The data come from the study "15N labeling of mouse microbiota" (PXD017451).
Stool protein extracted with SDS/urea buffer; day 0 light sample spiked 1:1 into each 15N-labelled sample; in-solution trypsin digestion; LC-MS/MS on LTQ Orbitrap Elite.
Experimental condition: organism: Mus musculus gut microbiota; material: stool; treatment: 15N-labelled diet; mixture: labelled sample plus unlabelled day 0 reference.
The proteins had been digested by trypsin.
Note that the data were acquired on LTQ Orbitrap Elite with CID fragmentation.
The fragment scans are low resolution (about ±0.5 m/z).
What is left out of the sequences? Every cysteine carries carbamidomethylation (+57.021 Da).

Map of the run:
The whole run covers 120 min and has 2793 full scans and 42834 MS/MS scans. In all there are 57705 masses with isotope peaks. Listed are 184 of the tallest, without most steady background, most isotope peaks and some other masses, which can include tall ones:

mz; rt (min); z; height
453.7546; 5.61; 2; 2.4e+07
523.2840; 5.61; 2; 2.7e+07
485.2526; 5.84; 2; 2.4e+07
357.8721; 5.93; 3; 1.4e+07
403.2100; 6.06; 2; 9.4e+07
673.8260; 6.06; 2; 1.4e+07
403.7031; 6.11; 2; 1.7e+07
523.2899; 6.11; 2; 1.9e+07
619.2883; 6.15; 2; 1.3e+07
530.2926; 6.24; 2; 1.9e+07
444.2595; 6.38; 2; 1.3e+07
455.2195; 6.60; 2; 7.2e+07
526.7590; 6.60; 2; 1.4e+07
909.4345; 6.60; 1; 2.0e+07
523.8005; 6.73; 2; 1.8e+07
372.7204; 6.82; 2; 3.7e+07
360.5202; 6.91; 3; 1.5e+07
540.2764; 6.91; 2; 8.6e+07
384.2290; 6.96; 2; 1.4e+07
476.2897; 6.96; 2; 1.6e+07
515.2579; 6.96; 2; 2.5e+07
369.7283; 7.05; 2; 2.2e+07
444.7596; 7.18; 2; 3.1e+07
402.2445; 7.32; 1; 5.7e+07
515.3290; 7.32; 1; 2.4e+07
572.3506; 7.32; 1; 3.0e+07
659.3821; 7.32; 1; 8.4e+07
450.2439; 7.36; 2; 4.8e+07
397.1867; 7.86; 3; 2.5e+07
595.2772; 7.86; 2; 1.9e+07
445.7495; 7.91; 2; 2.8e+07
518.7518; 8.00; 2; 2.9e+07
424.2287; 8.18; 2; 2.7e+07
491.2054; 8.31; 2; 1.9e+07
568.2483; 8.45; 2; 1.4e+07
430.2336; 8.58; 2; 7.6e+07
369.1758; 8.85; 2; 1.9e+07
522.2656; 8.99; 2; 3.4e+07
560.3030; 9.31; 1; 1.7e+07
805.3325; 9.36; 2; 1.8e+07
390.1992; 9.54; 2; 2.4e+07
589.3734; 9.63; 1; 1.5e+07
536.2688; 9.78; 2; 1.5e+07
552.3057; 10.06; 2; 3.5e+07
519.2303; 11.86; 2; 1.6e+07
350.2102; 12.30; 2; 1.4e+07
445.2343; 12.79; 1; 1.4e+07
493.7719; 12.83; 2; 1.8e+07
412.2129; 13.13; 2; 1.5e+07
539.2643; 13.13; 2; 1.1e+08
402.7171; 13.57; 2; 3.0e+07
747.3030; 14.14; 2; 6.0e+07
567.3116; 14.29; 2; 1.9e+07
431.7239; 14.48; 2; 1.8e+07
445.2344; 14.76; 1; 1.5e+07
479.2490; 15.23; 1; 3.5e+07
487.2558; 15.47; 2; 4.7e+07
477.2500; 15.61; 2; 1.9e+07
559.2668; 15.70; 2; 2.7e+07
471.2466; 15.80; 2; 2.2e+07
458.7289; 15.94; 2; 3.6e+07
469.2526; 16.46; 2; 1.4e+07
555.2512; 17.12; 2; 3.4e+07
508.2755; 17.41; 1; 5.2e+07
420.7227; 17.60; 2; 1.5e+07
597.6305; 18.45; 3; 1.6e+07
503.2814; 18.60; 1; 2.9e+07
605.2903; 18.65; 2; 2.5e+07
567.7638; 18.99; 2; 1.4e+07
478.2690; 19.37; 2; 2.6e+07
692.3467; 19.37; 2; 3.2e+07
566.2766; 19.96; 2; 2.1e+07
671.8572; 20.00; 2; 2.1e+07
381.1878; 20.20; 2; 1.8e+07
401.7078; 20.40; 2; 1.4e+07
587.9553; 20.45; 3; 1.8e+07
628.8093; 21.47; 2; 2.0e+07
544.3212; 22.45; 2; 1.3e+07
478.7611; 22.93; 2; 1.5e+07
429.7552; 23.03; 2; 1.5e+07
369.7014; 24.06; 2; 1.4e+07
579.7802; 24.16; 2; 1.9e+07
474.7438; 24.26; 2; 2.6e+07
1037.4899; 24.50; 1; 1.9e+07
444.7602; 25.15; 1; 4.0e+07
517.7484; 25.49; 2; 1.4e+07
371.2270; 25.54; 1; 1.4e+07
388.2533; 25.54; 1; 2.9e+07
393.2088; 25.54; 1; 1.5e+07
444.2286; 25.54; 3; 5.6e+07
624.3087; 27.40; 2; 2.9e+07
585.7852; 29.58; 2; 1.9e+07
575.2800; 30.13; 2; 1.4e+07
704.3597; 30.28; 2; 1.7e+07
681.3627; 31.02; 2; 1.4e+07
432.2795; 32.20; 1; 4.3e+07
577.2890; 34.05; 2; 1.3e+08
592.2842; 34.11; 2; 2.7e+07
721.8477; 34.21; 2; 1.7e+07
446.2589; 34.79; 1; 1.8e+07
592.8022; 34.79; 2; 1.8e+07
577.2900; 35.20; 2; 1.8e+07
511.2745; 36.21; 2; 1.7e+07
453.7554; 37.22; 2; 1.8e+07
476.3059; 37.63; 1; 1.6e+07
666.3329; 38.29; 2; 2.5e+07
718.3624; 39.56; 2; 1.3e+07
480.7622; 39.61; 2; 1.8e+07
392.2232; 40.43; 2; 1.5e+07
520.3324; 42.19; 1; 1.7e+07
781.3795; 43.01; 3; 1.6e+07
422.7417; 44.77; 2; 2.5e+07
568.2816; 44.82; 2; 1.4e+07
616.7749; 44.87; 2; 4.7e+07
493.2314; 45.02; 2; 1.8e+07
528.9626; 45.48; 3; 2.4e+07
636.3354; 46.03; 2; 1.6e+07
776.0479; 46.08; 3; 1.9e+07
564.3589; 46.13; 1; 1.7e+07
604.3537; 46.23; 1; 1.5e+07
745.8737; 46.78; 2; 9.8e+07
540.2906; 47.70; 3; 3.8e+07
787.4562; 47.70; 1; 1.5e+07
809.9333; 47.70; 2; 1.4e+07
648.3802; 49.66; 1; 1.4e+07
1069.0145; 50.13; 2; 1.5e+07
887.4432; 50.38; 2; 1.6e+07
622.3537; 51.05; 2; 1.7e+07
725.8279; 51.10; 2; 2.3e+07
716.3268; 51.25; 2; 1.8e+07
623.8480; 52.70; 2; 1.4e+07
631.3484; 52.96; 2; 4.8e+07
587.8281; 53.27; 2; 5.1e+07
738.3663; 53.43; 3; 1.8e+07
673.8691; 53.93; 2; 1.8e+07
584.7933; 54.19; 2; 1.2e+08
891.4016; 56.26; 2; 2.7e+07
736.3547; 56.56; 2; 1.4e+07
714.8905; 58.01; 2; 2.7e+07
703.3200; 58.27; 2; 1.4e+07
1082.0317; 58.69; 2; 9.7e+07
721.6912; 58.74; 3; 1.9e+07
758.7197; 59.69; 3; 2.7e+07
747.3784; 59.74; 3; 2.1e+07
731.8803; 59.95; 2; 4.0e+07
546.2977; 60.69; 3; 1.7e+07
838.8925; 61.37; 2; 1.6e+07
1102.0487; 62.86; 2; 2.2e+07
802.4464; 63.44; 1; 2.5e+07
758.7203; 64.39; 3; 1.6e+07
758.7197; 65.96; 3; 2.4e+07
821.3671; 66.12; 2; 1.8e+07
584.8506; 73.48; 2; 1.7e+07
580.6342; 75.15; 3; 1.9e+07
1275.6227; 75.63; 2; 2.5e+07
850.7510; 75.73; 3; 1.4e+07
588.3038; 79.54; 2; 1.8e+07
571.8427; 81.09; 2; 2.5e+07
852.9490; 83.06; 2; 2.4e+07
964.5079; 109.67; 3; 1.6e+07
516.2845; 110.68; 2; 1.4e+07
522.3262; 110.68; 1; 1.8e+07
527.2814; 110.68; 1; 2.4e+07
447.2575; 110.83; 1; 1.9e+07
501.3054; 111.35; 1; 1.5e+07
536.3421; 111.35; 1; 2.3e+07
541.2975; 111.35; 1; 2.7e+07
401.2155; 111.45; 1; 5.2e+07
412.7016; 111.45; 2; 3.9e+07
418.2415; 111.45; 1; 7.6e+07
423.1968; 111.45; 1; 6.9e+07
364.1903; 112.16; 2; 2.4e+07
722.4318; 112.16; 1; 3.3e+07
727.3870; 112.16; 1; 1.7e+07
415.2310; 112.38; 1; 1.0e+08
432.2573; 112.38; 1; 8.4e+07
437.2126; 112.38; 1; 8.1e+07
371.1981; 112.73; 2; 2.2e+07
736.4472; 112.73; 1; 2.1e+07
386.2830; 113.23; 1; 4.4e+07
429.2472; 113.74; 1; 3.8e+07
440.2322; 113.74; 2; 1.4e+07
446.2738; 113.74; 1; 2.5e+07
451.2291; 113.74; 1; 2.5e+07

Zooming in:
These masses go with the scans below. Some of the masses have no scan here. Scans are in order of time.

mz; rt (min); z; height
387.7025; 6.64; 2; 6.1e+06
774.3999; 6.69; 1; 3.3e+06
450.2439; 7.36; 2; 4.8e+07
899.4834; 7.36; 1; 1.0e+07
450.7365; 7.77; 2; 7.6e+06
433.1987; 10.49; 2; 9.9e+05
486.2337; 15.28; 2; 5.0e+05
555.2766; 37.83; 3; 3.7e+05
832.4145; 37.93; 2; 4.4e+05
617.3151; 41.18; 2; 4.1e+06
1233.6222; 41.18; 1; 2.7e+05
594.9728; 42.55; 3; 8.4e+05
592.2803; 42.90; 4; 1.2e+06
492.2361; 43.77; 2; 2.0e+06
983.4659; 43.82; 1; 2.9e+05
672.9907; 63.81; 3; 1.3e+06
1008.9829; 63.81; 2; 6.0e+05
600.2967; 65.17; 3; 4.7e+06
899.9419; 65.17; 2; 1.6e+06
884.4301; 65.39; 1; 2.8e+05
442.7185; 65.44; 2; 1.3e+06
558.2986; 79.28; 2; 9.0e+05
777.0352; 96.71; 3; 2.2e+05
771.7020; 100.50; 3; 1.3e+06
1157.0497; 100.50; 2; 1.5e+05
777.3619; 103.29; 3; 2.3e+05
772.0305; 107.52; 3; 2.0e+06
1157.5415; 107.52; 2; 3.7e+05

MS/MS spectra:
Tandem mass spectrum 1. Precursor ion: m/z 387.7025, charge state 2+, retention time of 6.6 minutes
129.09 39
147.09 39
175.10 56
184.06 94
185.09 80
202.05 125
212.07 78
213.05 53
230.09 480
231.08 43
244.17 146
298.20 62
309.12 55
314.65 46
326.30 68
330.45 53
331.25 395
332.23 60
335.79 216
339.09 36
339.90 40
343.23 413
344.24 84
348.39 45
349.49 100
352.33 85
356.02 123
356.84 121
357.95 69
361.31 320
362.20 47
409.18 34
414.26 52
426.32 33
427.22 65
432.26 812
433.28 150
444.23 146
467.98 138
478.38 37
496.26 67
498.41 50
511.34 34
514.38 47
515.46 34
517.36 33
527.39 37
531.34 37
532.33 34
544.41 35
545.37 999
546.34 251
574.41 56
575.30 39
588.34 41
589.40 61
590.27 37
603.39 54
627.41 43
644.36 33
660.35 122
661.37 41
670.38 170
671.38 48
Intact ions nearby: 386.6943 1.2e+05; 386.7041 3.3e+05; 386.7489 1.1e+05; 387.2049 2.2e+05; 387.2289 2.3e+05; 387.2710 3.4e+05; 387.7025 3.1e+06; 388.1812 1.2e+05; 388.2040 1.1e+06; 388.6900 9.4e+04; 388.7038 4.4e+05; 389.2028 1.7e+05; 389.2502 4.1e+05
Peak identities: 147.09 -> y1; 244.17 -> y2; 331.25 -> y3; 432.26 -> y4; 545.37 -> y5; 660.35 -> y6; 230.09 -> b2; 343.23 -> b3; 444.23 -> b4; 531.34 -> b5; 129.09 -> y1-H2O; 414.26 -> y4-H2O; 527.39 -> y5-H2O; 212.07 -> b2-H2O; 427.22 -> b4-NH3; 202.05 -> a2; 433.28 -> y4 isotope; 546.34 -> y5 isotope; 661.37 -> y6 isotope
Likeliest peptide: NDLTSPK
P(correct): 99%
Next best: none

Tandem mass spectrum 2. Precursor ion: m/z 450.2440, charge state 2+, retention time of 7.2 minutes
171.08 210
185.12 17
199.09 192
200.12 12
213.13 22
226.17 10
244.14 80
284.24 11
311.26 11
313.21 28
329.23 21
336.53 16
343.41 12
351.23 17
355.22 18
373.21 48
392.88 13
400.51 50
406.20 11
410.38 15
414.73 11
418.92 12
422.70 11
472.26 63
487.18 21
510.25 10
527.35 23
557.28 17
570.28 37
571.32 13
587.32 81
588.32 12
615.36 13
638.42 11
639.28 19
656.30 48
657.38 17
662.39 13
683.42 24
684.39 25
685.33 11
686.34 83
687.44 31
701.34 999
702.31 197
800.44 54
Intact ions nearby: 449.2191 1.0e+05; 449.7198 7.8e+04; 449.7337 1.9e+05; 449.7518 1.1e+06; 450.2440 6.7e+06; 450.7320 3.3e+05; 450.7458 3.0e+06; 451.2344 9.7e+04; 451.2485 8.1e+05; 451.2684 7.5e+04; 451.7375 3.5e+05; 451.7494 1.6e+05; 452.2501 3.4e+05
Peak identities: 244.14 -> y2; 373.21 -> y3; 472.26 -> y4; 587.32 -> y5; 701.34 -> y6; 800.44 -> y7; 199.09 -> b2; 313.21 -> b3; 527.35 -> b5; 656.30 -> b6; 570.28 -> y5-NH3; 683.42 -> y6-H2O; 684.39 -> y6-NH3; 171.08 -> a2; 571.32 -> y5-NH3 isotope; 588.32 -> y5 isotope; 657.38 -> b6 isotope; 685.33 -> y6-NH3 isotope; 702.31 -> y6 isotope
Likeliest peptide: VVNDVEPK
P(correct): 99%
Next best: none

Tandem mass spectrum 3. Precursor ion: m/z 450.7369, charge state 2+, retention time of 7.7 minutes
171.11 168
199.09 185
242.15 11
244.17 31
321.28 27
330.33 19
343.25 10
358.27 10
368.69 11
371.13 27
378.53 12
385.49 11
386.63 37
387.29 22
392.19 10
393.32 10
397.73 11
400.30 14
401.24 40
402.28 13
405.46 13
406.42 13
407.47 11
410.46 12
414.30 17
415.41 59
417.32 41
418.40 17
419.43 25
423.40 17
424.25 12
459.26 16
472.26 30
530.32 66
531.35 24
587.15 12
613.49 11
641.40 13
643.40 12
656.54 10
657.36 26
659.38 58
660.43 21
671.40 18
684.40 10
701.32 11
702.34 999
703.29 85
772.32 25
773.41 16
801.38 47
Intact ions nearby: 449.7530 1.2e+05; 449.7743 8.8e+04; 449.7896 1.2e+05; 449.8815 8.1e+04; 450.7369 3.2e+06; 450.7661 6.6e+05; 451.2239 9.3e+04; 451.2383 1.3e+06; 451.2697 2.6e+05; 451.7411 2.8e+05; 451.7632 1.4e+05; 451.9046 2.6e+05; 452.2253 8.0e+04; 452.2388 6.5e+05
Compared with scan 2, this peptide measures about 0.99 Da heavier. Shared peaks include that scan's b2, y2 and y4.
Peak identities: 244.17 -> y2; 472.26 -> y4; 702.34 -> y6; 801.38 -> y7; 199.09 -> b2; 657.36 -> b6; 171.11 -> a2; 703.29 -> y6 isotope
Likeliest peptide: VVN(+0.98)DVEPK
P(correct): 98%
Next best: none

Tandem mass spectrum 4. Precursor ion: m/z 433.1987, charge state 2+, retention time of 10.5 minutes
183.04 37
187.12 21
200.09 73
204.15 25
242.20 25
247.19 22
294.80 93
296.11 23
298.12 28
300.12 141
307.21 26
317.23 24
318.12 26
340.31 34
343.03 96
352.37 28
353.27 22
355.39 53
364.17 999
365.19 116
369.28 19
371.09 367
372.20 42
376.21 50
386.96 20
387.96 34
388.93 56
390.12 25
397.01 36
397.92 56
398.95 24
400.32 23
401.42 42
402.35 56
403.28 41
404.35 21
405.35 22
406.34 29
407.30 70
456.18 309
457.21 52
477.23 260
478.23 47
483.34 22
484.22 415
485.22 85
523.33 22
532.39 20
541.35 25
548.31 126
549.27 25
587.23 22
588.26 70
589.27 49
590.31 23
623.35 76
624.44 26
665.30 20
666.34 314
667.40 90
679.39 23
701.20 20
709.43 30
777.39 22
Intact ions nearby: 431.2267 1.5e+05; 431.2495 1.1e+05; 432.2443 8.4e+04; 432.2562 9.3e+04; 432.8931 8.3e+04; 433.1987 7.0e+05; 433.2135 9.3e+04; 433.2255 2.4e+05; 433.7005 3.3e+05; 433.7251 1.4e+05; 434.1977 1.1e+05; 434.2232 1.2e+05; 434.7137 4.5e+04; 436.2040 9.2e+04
Peak identities: 307.21 -> y2; 364.17 -> y3; 477.23 -> y4; 548.31 -> y5; 679.39 -> y6; 187.12 -> b2; 318.12 -> b3; 300.12 -> b3-H2O; 371.09 -> b4-H2O; 484.22 -> b5-H2O; 701.20 -> b7-H2O; 365.19 -> y3 isotope; 372.20 -> b4-H2O isotope; 478.23 -> y4 isotope; 485.22 -> b5-H2O isotope; 549.27 -> y5 isotope
Likeliest peptide: EGMAIGCK
P(correct): 99%
Next best: none

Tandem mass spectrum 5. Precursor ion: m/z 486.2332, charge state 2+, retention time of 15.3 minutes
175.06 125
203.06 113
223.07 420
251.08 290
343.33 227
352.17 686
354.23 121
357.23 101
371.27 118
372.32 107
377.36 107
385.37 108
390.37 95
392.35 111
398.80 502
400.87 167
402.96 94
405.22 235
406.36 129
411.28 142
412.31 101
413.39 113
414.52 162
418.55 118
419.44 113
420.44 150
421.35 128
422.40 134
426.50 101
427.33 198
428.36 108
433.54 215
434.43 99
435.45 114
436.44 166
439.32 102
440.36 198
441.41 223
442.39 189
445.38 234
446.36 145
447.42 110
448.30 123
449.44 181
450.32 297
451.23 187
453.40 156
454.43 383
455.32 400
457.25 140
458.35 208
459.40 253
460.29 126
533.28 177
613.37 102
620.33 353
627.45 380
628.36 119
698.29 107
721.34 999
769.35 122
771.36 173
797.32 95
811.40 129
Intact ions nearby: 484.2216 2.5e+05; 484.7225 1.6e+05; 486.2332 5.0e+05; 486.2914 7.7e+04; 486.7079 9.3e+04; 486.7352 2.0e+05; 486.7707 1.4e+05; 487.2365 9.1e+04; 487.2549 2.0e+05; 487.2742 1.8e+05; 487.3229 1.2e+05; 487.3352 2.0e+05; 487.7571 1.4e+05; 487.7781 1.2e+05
Peak identities: 175.06 -> y1; 405.22 -> y3; 533.28 -> y4; 620.33 -> y5; 721.34 -> y6; 251.08 -> b2; 352.17 -> b3; 698.29 -> b6; 797.32 -> b7; 223.07 -> a2
Likeliest peptide: SYTSQMVR
P(correct): 99%
Next best: none

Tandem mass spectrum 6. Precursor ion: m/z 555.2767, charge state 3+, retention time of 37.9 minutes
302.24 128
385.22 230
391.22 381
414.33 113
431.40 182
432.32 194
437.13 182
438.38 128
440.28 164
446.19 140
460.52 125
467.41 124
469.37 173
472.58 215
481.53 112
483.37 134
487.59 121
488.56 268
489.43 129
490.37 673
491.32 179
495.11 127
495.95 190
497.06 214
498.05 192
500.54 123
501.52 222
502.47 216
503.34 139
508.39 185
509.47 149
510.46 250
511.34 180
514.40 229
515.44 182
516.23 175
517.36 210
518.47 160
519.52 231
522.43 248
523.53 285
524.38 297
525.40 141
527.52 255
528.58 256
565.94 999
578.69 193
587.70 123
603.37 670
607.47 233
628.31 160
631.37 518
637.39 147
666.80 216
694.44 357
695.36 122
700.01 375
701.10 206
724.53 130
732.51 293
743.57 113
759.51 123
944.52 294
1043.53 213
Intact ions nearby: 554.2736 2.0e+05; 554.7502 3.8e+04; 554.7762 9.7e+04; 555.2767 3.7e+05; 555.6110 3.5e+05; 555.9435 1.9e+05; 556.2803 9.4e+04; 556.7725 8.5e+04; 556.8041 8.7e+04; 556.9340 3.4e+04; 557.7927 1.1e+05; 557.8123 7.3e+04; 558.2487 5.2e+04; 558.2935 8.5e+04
Peak identities: 391.22 -> y3; 490.37 -> y4; 603.37 -> y5; 759.51 -> y7; 565.94 -> y11++; 631.37 -> y12++; 666.80 -> y13++; 732.51 -> y14++; 587.70 -> b12++; 637.39 -> b13++; 385.22 -> b4-H2O; 491.32 -> y4 isotope
Likeliest peptide: EAMAMGADKGVLVTDR
P(correct): 99%
Next best: none

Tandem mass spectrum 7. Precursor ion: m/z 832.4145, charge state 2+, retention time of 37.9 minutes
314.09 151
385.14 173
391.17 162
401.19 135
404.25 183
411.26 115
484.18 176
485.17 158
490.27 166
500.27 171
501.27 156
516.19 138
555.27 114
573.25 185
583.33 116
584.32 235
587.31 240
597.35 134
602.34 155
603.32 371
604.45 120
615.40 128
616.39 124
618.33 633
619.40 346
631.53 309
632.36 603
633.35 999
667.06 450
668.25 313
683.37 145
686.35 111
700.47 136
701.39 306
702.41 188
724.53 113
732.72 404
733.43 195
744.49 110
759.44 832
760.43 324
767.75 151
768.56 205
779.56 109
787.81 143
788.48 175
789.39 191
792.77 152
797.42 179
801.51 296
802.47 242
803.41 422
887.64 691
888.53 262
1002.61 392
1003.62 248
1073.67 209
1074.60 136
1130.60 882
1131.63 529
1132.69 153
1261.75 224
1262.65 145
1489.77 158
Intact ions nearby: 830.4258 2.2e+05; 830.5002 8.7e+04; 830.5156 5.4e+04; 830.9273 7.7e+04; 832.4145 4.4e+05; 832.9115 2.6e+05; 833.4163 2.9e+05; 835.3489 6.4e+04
Same neutral mass as scan 6, in a different charge state and at about the same time. Recurring here: scan 6's y3, y4, y5, y7, y12++, y13++ and y14++.
Peak identities: 391.17 -> y3; 490.27 -> y4; 603.32 -> y5; 759.44 -> y7; 887.64 -> y8; 1002.61 -> y9; 1073.67 -> y10; 1130.60 -> y11; 1261.75 -> y12; 631.53 -> y12++; 667.06 -> y13++; 732.72 -> y14++; 1489.77 -> b15; 314.09 -> b3-H2O; 385.14 -> b4-H2O; 516.19 -> b5-H2O; 573.25 -> b6-H2O; 604.45 -> y5 isotope; 760.43 -> y7 isotope; 888.53 -> y8 isotope; 1003.62 -> y9 isotope; 1074.60 -> y10 isotope; 1131.63 -> y11 isotope; 1262.65 -> y12 isotope
Likeliest peptide: EAMAMGADKGVLVTDR
P(correct): 99%
Next best: none

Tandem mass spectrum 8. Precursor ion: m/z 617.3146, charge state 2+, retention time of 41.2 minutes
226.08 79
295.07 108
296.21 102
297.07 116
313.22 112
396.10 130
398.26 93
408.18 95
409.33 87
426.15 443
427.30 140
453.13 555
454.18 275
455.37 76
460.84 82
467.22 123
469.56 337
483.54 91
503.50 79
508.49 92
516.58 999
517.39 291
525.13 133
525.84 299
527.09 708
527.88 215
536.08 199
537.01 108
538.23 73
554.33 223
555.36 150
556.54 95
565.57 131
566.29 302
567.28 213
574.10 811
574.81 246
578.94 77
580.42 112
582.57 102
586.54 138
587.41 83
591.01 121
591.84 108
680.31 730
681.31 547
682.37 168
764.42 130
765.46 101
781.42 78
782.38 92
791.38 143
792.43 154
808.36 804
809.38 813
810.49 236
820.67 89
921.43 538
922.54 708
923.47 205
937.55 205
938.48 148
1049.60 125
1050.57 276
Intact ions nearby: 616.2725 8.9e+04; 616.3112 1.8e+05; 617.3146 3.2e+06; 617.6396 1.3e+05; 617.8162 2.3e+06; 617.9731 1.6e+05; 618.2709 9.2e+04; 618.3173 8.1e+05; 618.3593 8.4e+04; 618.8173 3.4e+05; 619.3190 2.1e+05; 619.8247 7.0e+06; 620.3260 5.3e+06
Peak identities: 297.07 -> y2; 453.13 -> y3; 566.29 -> y4; 680.31 -> y5; 808.36 -> y6; 921.43 -> y7; 1049.60 -> y8; 574.10 -> y9++; 313.22 -> b3; 426.15 -> b4; 554.33 -> b5; 781.42 -> b7; 937.55 -> b8; 791.38 -> y6-NH3; 295.07 -> b3-H2O; 408.18 -> b4-H2O; 764.42 -> b7-NH3; 398.26 -> a4; 427.30 -> b4 isotope; 938.48 -> b8 isotope
Likeliest peptide: SPQLQNLRDY
P(correct): 99%
Next best: none

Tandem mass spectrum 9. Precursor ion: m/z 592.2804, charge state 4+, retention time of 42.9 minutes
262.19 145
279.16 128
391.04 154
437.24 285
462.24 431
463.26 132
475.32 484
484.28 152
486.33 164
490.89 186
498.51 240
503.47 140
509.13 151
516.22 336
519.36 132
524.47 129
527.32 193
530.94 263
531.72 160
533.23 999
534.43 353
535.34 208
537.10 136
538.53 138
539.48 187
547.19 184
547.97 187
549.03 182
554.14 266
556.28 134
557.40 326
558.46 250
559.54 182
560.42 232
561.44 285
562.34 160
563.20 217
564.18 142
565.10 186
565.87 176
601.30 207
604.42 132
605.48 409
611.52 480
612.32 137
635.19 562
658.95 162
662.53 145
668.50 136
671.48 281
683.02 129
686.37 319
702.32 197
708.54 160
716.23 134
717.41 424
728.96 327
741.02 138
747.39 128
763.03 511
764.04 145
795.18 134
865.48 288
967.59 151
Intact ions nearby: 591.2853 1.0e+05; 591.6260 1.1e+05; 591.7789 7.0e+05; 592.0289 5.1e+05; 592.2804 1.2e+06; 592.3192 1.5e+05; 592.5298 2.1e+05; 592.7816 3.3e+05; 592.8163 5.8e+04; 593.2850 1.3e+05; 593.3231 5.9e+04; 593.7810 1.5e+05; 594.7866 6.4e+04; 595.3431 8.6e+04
Peak identities: 262.19 -> y2; 391.04 -> y3; 462.24 -> y4; 533.23 -> y5; 658.95 -> y12++; 716.23 -> y13++; 534.43 -> y5 isotope
Likeliest peptide: LEHTINNLDTTSENTQAAESR with a sodium ion in place of a proton (+21.982 Da); the site is not settled
P(correct): 40%
Next best: none

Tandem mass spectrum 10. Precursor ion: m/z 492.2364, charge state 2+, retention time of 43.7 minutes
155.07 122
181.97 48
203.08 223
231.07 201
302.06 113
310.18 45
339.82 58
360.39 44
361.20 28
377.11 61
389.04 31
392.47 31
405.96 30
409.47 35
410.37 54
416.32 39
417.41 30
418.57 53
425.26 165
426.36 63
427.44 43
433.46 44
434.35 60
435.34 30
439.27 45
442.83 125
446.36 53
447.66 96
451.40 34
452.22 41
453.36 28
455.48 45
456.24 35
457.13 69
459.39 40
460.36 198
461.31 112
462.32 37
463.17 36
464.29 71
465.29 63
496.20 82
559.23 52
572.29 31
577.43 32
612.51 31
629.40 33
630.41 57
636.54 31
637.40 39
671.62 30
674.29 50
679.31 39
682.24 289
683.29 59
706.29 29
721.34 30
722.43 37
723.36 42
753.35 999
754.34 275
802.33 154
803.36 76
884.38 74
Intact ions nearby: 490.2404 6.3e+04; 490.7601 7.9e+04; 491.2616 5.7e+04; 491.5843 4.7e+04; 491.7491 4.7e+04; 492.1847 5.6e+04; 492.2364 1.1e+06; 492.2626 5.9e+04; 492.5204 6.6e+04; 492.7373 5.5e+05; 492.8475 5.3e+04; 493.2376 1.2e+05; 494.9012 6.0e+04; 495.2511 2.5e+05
Peak identities: 181.97 -> y1; 310.18 -> y2; 425.26 -> y3; 496.20 -> y4; 682.24 -> y5; 753.35 -> y6; 884.38 -> y7; 442.83 -> y7++; 231.07 -> b2; 302.06 -> b3; 559.23 -> b5; 674.29 -> b6; 802.33 -> b7; 203.08 -> a2; 426.36 -> y3 isotope; 683.29 -> y5 isotope; 754.34 -> y6 isotope; 803.36 -> b7 isotope
Likeliest peptide: VMAWADKY
P(correct): 99%
Next best: none

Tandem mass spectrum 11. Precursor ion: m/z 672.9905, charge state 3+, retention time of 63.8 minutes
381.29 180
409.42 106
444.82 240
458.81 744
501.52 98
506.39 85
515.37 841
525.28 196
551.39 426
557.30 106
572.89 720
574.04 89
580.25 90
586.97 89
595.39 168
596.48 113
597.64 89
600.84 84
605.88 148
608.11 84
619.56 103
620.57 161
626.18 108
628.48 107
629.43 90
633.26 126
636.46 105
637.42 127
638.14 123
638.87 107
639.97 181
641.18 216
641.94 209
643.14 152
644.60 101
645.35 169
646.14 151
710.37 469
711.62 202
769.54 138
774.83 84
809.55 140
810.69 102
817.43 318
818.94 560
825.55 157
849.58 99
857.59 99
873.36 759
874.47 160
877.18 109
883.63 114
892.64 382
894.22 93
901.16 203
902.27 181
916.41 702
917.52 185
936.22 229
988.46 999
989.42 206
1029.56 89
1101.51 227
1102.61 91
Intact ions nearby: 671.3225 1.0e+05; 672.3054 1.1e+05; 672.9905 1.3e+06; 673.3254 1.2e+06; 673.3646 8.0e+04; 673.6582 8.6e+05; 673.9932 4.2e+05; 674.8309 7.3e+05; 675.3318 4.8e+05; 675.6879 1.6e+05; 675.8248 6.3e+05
Peak identities: 381.29 -> y3; 595.39 -> y5; 710.37 -> y6; 873.36 -> y7; 988.46 -> y8; 1101.51 -> y9; 551.39 -> y9++; 600.84 -> y10++; 849.58 -> y15++; 645.35 -> b5; 817.43 -> b7; 409.42 -> b7++; 916.41 -> b8; 458.81 -> b8++; 1029.56 -> b9; 515.37 -> b9++; 572.89 -> b10++; 769.54 -> b13++; 818.94 -> b14++; 936.22 -> b16++; 506.39 -> b9-H2O++; 874.47 -> y7 isotope; 917.52 -> b8 isotope; 989.42 -> y8 isotope; 1102.61 -> y9 isotope
Likeliest peptide: YRPVEGDVLDYDDVYAK
P(correct): 99%
Next best: none

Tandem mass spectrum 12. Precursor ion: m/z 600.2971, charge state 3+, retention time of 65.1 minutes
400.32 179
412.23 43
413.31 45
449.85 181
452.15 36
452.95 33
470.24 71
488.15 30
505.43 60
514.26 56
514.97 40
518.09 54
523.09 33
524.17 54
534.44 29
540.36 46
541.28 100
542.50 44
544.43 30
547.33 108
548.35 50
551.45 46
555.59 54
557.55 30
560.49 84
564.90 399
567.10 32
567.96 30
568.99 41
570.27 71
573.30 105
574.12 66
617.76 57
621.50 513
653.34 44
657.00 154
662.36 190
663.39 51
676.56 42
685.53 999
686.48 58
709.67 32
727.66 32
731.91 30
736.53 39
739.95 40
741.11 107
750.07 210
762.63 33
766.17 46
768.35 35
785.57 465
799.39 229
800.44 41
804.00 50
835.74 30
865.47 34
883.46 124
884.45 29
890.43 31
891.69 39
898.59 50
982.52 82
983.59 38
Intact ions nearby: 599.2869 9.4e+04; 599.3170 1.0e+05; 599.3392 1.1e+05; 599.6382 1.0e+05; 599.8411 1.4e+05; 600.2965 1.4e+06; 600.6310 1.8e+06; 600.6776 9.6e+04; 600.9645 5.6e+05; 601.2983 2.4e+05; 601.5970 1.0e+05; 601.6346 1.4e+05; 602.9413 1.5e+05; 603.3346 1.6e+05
Peak identities: 547.33 -> y4; 662.36 -> y5; 799.39 -> y6; 400.32 -> y6++; 898.59 -> y7; 449.85 -> y7++; 564.90 -> y9++; 621.50 -> y10++; 657.00 -> y11++; 685.53 -> y12++; 750.07 -> y13++; 785.57 -> y14++; 741.11 -> y13-H2O++; 541.28 -> b6-NH3; 883.46 -> b9-H2O; 982.52 -> b10-H2O; 560.49 -> b11-H2O++; 548.35 -> y4 isotope; 663.39 -> y5 isotope; 800.44 -> y6 isotope; 884.45 -> b9-H2O isotope; 983.59 -> b10-H2O isotope
Likeliest peptide: QTAEGALTEVHDMLQR
P(correct): 99%
Next best: none

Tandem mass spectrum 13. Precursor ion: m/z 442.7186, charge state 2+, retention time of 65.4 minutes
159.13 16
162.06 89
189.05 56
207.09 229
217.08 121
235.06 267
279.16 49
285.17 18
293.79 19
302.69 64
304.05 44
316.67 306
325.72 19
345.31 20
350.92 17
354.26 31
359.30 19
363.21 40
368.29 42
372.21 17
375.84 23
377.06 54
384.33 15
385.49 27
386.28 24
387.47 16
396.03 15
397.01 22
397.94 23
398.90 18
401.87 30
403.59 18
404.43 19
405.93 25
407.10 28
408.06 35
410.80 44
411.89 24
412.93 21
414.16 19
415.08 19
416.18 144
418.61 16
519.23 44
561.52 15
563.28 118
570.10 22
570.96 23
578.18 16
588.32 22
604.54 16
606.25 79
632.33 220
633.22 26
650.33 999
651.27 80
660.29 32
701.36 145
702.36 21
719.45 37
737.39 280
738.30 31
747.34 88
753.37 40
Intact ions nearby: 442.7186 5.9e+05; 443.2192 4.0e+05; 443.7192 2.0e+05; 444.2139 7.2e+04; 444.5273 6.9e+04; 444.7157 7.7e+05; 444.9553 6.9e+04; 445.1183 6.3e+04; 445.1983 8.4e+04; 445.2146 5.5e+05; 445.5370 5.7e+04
Peak identities: 279.16 -> y2; 416.18 -> y3; 563.28 -> y4; 650.33 -> y5; 737.39 -> y6; 235.06 -> b2; 606.25 -> b5; 753.37 -> b6; 632.33 -> y5-H2O; 316.67 -> y5-H2O++; 217.08 -> b2-H2O; 304.05 -> b3-H2O; 588.32 -> b5-H2O; 207.09 -> a2; 633.22 -> y5-H2O isotope; 651.27 -> y5 isotope; 738.30 -> y6 isotope
Likeliest peptide: FSSFHFL
P(correct): 99%
Next best: none

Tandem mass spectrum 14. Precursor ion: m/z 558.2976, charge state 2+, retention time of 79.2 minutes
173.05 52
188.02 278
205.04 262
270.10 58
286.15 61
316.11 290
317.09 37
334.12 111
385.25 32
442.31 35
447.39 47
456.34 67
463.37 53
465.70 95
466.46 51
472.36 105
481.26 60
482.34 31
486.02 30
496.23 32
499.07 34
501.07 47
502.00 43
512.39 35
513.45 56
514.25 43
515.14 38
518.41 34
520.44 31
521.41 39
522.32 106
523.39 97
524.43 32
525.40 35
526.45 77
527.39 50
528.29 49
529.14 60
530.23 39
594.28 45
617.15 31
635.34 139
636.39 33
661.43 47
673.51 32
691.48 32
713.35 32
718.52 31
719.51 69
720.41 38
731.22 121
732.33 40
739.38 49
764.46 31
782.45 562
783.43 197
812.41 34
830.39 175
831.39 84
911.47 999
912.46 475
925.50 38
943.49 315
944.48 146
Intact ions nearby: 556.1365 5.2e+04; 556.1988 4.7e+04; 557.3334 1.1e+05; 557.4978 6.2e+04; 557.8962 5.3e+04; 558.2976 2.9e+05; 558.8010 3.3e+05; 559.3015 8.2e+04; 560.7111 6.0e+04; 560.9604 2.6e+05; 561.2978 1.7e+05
Peak identities: 205.04 -> y1; 334.12 -> y2; 481.26 -> y3; 594.28 -> y4; 731.22 -> y5; 830.39 -> y6; 943.49 -> y7; 472.36 -> y7++; 173.05 -> b2; 286.15 -> b3; 385.25 -> b4; 522.32 -> b5; 635.34 -> b6; 782.45 -> b7; 911.47 -> b8; 188.02 -> y1-NH3; 316.11 -> y2-H2O; 713.35 -> y5-H2O; 812.41 -> y6-H2O; 925.50 -> y7-H2O; 764.46 -> b7-H2O; 636.39 -> b6 isotope; 732.33 -> y5 isotope; 783.43 -> b7 isotope; 831.39 -> y6 isotope; 912.46 -> b8 isotope; 944.48 -> y7 isotope
Likeliest peptide: TAIVHLFEW
P(correct): 99%
Next best: none

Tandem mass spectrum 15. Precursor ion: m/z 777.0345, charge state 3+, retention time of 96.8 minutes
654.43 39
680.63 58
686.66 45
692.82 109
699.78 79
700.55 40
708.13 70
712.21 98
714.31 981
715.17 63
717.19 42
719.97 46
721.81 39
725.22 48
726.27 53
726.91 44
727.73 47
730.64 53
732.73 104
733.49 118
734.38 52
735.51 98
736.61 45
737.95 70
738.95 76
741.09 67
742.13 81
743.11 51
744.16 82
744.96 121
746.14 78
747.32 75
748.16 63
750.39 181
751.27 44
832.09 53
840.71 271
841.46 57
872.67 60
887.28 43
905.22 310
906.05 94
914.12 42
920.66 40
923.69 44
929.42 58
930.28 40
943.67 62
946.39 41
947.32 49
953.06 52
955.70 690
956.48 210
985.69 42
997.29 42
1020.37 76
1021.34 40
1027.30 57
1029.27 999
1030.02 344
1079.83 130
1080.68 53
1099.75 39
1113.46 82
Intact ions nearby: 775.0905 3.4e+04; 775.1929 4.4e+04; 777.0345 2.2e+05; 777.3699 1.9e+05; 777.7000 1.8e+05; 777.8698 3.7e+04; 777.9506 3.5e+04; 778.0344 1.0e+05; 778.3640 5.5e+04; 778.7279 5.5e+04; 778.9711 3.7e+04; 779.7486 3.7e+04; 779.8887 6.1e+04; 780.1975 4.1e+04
Peak identities: 712.21 -> y11++; 840.71 -> y13++; 955.70 -> y15++; 1029.27 -> y16++; 1079.83 -> y17++; 905.22 -> y14++ or y7
Likeliest peptide: NGTFTEEQIQEFVDHFIM(+15.99)K
P(correct): 80%
Next best: none

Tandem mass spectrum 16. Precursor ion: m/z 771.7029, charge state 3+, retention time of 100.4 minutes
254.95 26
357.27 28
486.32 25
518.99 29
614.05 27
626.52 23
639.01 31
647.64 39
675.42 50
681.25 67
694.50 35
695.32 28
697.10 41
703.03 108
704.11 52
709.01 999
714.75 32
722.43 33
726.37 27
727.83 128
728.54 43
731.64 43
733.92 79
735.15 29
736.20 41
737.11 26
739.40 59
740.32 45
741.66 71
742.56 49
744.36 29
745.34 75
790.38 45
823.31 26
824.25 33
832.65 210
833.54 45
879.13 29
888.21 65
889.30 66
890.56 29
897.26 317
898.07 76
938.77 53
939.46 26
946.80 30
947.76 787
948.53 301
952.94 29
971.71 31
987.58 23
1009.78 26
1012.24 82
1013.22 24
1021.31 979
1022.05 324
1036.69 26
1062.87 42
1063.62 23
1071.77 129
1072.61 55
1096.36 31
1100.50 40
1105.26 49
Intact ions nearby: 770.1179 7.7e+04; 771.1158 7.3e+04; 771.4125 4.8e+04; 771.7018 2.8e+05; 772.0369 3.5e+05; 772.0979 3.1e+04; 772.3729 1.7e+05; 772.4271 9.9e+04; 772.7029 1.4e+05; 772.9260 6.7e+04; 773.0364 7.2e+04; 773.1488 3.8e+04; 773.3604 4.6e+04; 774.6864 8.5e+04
Peak identities: 675.42 -> y5; 790.38 -> y6; 832.65 -> y13++; 897.26 -> y14++; 947.76 -> y15++; 1021.31 -> y16++; 1071.77 -> y17++; 1012.24 -> y16-H2O++; 727.83 -> y18-H2O+++
Likeliest peptide: NGTFTEEQIQEFVDHFIMK
P(correct): 99%
Next best: none

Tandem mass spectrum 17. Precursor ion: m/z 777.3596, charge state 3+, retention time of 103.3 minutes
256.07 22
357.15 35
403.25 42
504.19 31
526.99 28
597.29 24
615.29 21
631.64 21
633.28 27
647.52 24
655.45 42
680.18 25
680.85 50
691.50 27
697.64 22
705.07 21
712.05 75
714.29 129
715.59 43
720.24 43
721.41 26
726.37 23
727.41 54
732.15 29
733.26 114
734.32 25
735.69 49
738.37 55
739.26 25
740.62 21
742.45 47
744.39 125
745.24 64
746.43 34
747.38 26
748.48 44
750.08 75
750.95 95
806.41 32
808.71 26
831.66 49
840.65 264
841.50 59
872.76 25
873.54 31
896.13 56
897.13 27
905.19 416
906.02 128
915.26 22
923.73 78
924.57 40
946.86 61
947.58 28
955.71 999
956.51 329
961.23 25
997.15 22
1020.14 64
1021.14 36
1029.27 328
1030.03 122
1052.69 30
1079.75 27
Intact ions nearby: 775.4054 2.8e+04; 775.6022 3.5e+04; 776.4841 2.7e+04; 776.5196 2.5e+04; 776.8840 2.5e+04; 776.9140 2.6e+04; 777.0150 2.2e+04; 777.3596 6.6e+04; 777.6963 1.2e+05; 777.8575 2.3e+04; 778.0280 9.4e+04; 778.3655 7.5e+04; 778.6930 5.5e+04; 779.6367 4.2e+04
Peak identities: 691.50 -> y5; 806.41 -> y6; 655.45 -> y10++; 712.05 -> y11++; 840.65 -> y13++; 905.19 -> y14++; 955.71 -> y15++; 1029.27 -> y16++; 714.29 -> y17-H2O+++; 733.26 -> y18-H2O+++; 256.07 -> b3-H2O; 504.19 -> b5-H2O; 633.28 -> b6-H2O
Likeliest peptide: N(+0.98)GTFTEEQIQEFVDHFIM(+15.99)K
P(correct): 85%
Next best: none

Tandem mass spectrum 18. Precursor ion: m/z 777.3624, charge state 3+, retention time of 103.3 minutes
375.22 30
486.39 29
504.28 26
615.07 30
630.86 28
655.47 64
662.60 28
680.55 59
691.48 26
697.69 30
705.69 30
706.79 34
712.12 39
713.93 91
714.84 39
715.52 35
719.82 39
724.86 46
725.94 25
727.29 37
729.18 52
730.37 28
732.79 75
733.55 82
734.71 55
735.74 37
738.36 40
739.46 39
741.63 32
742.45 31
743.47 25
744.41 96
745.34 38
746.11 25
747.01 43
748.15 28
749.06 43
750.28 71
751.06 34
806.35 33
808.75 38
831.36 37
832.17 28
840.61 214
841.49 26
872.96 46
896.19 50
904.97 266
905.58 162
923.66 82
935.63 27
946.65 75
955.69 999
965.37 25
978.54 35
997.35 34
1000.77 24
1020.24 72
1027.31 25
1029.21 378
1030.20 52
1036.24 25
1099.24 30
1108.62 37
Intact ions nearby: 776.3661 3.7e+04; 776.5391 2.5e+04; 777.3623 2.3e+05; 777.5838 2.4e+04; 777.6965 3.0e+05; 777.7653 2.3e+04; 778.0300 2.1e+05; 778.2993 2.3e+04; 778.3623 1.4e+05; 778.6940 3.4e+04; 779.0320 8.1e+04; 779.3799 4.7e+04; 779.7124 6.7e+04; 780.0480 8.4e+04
The same precursor as scan 17 and at about the same time. Recurring here: scan 17's y5, y6, y13++, y14++, y15++ and y16++.
Peak identities: 691.48 -> y5; 806.35 -> y6; 905.58 -> y7; 840.61 -> y13++; 904.97 -> y14++; 955.69 -> y15++; 1029.21 -> y16++
Likeliest peptide: N(+0.98)GTFTEEQIQEFVDHFIM(+15.99)K
P(correct): 70%
Next best: NGTFTEEQIQEFVDHFIM(+15.99)K selected as M+1 (25%)

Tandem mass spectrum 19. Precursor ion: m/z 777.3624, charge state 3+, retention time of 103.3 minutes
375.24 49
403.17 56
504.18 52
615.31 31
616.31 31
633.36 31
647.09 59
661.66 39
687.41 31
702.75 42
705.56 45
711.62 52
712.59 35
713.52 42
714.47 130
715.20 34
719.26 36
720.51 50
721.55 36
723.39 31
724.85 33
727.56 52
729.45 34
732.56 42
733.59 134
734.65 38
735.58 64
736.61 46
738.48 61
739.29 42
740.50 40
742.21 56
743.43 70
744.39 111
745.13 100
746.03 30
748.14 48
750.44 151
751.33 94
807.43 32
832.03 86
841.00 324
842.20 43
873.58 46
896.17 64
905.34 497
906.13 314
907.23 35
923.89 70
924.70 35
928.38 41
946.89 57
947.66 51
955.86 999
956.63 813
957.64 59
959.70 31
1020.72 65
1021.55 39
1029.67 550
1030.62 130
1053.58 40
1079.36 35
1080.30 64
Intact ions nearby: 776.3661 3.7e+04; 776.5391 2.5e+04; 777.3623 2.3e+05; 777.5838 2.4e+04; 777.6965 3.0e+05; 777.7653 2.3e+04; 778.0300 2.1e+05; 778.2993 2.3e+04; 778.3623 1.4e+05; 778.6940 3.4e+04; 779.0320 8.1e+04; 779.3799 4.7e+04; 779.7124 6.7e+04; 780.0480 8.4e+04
Peak identities: nothing assigned
Likeliest peptide: none found

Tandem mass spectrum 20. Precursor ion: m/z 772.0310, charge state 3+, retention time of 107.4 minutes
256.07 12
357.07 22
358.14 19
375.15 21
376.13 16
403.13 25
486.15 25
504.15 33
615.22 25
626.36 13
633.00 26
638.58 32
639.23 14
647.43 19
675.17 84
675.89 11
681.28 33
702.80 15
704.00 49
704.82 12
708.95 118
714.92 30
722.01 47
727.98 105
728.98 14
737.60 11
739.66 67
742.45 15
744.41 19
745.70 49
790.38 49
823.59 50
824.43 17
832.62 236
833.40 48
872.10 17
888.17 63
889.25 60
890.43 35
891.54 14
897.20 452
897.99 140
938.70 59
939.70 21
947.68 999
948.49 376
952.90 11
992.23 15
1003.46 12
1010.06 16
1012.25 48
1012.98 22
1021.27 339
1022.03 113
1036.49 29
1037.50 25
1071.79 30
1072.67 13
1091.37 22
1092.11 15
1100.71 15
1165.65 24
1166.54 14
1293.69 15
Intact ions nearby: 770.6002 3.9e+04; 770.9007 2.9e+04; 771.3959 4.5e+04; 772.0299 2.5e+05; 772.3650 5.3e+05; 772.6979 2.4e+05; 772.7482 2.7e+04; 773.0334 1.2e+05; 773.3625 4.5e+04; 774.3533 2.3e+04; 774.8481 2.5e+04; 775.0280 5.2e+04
Peak identities: 675.17 -> y5; 790.38 -> y6; 1036.49 -> y8; 832.62 -> y13++; 897.20 -> y14++; 947.68 -> y15++; 1021.27 -> y16++; 403.13 -> b4-NH3; 504.15 -> b5-NH3; 708.95 -> y17-H2O+++ or y17-NH3+++; 727.98 -> y18-H2O+++ or y18-NH3+++
Likeliest peptide: NGTFTEEQIQEFVDHFIMK selected as M+1
P(correct): 60%
Next best: N(+0.98)GTFTEEQIQEFVDHFIMK (20%)

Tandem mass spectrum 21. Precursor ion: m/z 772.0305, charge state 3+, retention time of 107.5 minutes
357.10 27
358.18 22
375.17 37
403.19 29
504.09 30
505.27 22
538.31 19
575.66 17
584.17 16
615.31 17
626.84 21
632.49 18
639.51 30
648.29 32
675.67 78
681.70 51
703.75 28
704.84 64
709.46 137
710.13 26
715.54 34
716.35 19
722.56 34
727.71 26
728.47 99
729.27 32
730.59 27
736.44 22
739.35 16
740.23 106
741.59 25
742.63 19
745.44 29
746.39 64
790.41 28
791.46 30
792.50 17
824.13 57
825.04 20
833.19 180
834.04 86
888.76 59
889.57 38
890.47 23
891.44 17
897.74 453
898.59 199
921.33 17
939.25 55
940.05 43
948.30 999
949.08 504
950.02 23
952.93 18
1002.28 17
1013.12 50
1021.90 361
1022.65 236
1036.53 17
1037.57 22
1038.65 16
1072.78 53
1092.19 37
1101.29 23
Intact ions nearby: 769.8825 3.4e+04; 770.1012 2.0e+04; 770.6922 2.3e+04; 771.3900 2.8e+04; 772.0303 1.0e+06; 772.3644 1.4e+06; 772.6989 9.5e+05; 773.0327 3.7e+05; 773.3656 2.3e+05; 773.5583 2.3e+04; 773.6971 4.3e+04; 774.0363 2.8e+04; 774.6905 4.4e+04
Peak identities: 790.41 -> y6; 833.19 -> y13++; 897.74 -> y14++; 948.30 -> y15++; 1021.90 -> y16++; 403.19 -> b4-NH3; 709.46 -> y17-NH3+++ or y17-H2O+++; 728.47 -> y18-NH3+++ or y18-H2O+++
Likeliest peptide: NGTFTEEQIQ(+0.98)EFVDHFIMK
P(correct): 65%
Next best: NGTFTEEQ(+0.98)IQEFVDHFIMK (20%)

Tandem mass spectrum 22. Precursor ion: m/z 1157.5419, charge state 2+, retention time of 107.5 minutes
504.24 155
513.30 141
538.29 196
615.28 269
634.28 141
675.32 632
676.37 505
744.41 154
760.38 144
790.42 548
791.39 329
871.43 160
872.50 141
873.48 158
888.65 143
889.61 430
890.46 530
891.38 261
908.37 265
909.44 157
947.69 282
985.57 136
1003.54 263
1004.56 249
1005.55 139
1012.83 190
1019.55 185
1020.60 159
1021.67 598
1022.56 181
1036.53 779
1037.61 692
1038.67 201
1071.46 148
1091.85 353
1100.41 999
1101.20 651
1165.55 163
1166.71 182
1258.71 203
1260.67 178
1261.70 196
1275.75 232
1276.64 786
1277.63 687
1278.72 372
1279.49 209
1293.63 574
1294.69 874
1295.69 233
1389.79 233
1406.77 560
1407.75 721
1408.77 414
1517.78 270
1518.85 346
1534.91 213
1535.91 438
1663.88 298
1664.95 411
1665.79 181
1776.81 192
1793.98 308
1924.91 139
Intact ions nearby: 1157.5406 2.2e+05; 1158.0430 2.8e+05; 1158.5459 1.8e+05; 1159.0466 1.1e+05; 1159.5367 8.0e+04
Relative to scan 16, this peptide measures about 0.98 Da heavier. The peaks in common include scan 16's y5, y6 and y15++.
Peak identities: 538.29 -> y4; 675.32 -> y5; 790.42 -> y6; 889.61 -> y7; 1036.53 -> y8; 1165.55 -> y9; 1293.63 -> y10; 1406.77 -> y11; 1534.91 -> y12; 1663.88 -> y13; 947.69 -> y15++; 1100.41 -> y18++; 908.37 -> b8; 1776.81 -> b15; 871.43 -> y7-H2O; 1019.55 -> y8-NH3; 1275.75 -> y10-H2O; 1389.79 -> y11-NH3; 1517.78 -> y12-NH3; 504.24 -> b5-H2O; 634.28 -> b6-NH3; 890.46 -> b8-H2O; 1003.54 -> b9-H2O; 1260.67 -> b11-H2O; 1407.75 -> b12-H2O; 791.39 -> y6 isotope; 909.44 -> b8 isotope; 1408.77 -> b12-H2O isotope
Likeliest peptide: N(+0.98)GTFTEEQIQEFVDHFIMK
P(correct): 95%
Next best: none

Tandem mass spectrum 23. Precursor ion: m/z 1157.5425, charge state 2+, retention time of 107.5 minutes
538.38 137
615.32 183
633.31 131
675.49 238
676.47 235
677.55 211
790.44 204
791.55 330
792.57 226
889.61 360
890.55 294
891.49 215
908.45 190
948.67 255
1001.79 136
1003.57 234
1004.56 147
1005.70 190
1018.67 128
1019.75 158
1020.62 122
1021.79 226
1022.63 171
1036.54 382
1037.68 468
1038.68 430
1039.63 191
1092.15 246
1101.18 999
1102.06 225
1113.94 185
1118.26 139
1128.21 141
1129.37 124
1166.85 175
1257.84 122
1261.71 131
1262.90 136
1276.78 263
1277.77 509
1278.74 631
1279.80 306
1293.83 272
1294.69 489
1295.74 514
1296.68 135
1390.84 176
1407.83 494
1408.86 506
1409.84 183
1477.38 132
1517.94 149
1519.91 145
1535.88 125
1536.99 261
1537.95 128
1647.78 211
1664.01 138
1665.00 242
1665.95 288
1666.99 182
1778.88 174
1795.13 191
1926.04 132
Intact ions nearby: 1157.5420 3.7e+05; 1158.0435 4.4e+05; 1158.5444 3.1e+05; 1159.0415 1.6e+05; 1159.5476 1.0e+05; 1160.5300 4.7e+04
Same precursor as scan 22 and at about the same time. A modification may sit on another residue here, which would move the fragments between the two sites. Recurring here: that scan's y4, y5, y6, y7 and y8.
Peak identities: 538.38 -> y4; 675.49 -> y5; 790.44 -> y6; 889.61 -> y7; 1036.54 -> y8; 1294.69 -> y10; 1407.83 -> y11; 1535.88 -> y12; 1665.00 -> y13; 1021.79 -> y16++; 1020.62 -> b9; 1278.74 -> b11; 1018.67 -> y8-H2O; 633.31 -> b6-NH3; 1003.57 -> b9-NH3; 1261.71 -> b11-NH3; 1004.56 -> b9-NH3 isotope; 1279.80 -> b11 isotope; 1408.86 -> y11 isotope; 1665.95 -> y13 isotope
Likeliest peptide: NGTFTEEQIQ(+0.98)EFVDHFIMK
P(correct): 50%
Next best: N(+0.98)GTFTEEQIQEFVDHFIMK (30%)

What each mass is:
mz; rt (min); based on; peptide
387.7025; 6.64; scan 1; NDLTSPK
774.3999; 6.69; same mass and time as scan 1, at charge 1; NDLTSPK
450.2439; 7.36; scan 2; VVNDVEPK
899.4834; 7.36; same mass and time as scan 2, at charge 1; VVNDVEPK
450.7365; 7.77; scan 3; VVN(+0.98)DVEPK
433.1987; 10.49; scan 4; EGMAIGCK
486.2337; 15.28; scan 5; SYTSQMVR
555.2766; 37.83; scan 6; EAMAMGADKGVLVTDR
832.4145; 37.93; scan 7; EAMAMGADKGVLVTDR
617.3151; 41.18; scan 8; SPQLQNLRDY
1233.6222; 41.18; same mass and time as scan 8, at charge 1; SPQLQNLRDY
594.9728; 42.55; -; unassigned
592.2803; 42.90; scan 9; LEHTINNLDTTSENTQAAESR plus a sodium ion in place of a proton (+21.982 Da), site not determined (only a guess)
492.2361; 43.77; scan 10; VMAWADKY
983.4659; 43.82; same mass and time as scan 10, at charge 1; VMAWADKY
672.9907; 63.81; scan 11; YRPVEGDVLDYDDVYAK
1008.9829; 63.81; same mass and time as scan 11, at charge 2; YRPVEGDVLDYDDVYAK
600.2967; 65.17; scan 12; QTAEGALTEVHDMLQR
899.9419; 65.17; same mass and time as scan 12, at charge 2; QTAEGALTEVHDMLQR
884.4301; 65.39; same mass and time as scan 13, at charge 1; FSSFHFL
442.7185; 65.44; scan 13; FSSFHFL
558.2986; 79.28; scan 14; TAIVHLFEW
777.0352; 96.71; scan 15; NGTFTEEQIQEFVDHFIM(+15.99)K (uncertain)
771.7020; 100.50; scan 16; NGTFTEEQIQEFVDHFIMK
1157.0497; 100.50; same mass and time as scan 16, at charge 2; NGTFTEEQIQEFVDHFIMK
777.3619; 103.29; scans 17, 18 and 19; N(+0.98)GTFTEEQIQEFVDHFIM(+15.99)K
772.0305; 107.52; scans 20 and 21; NGTFTEEQIQ(+0.98)EFVDHFIMK (site uncertain)
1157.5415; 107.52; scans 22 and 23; N(+0.98)GTFTEEQIQEFVDHFIMK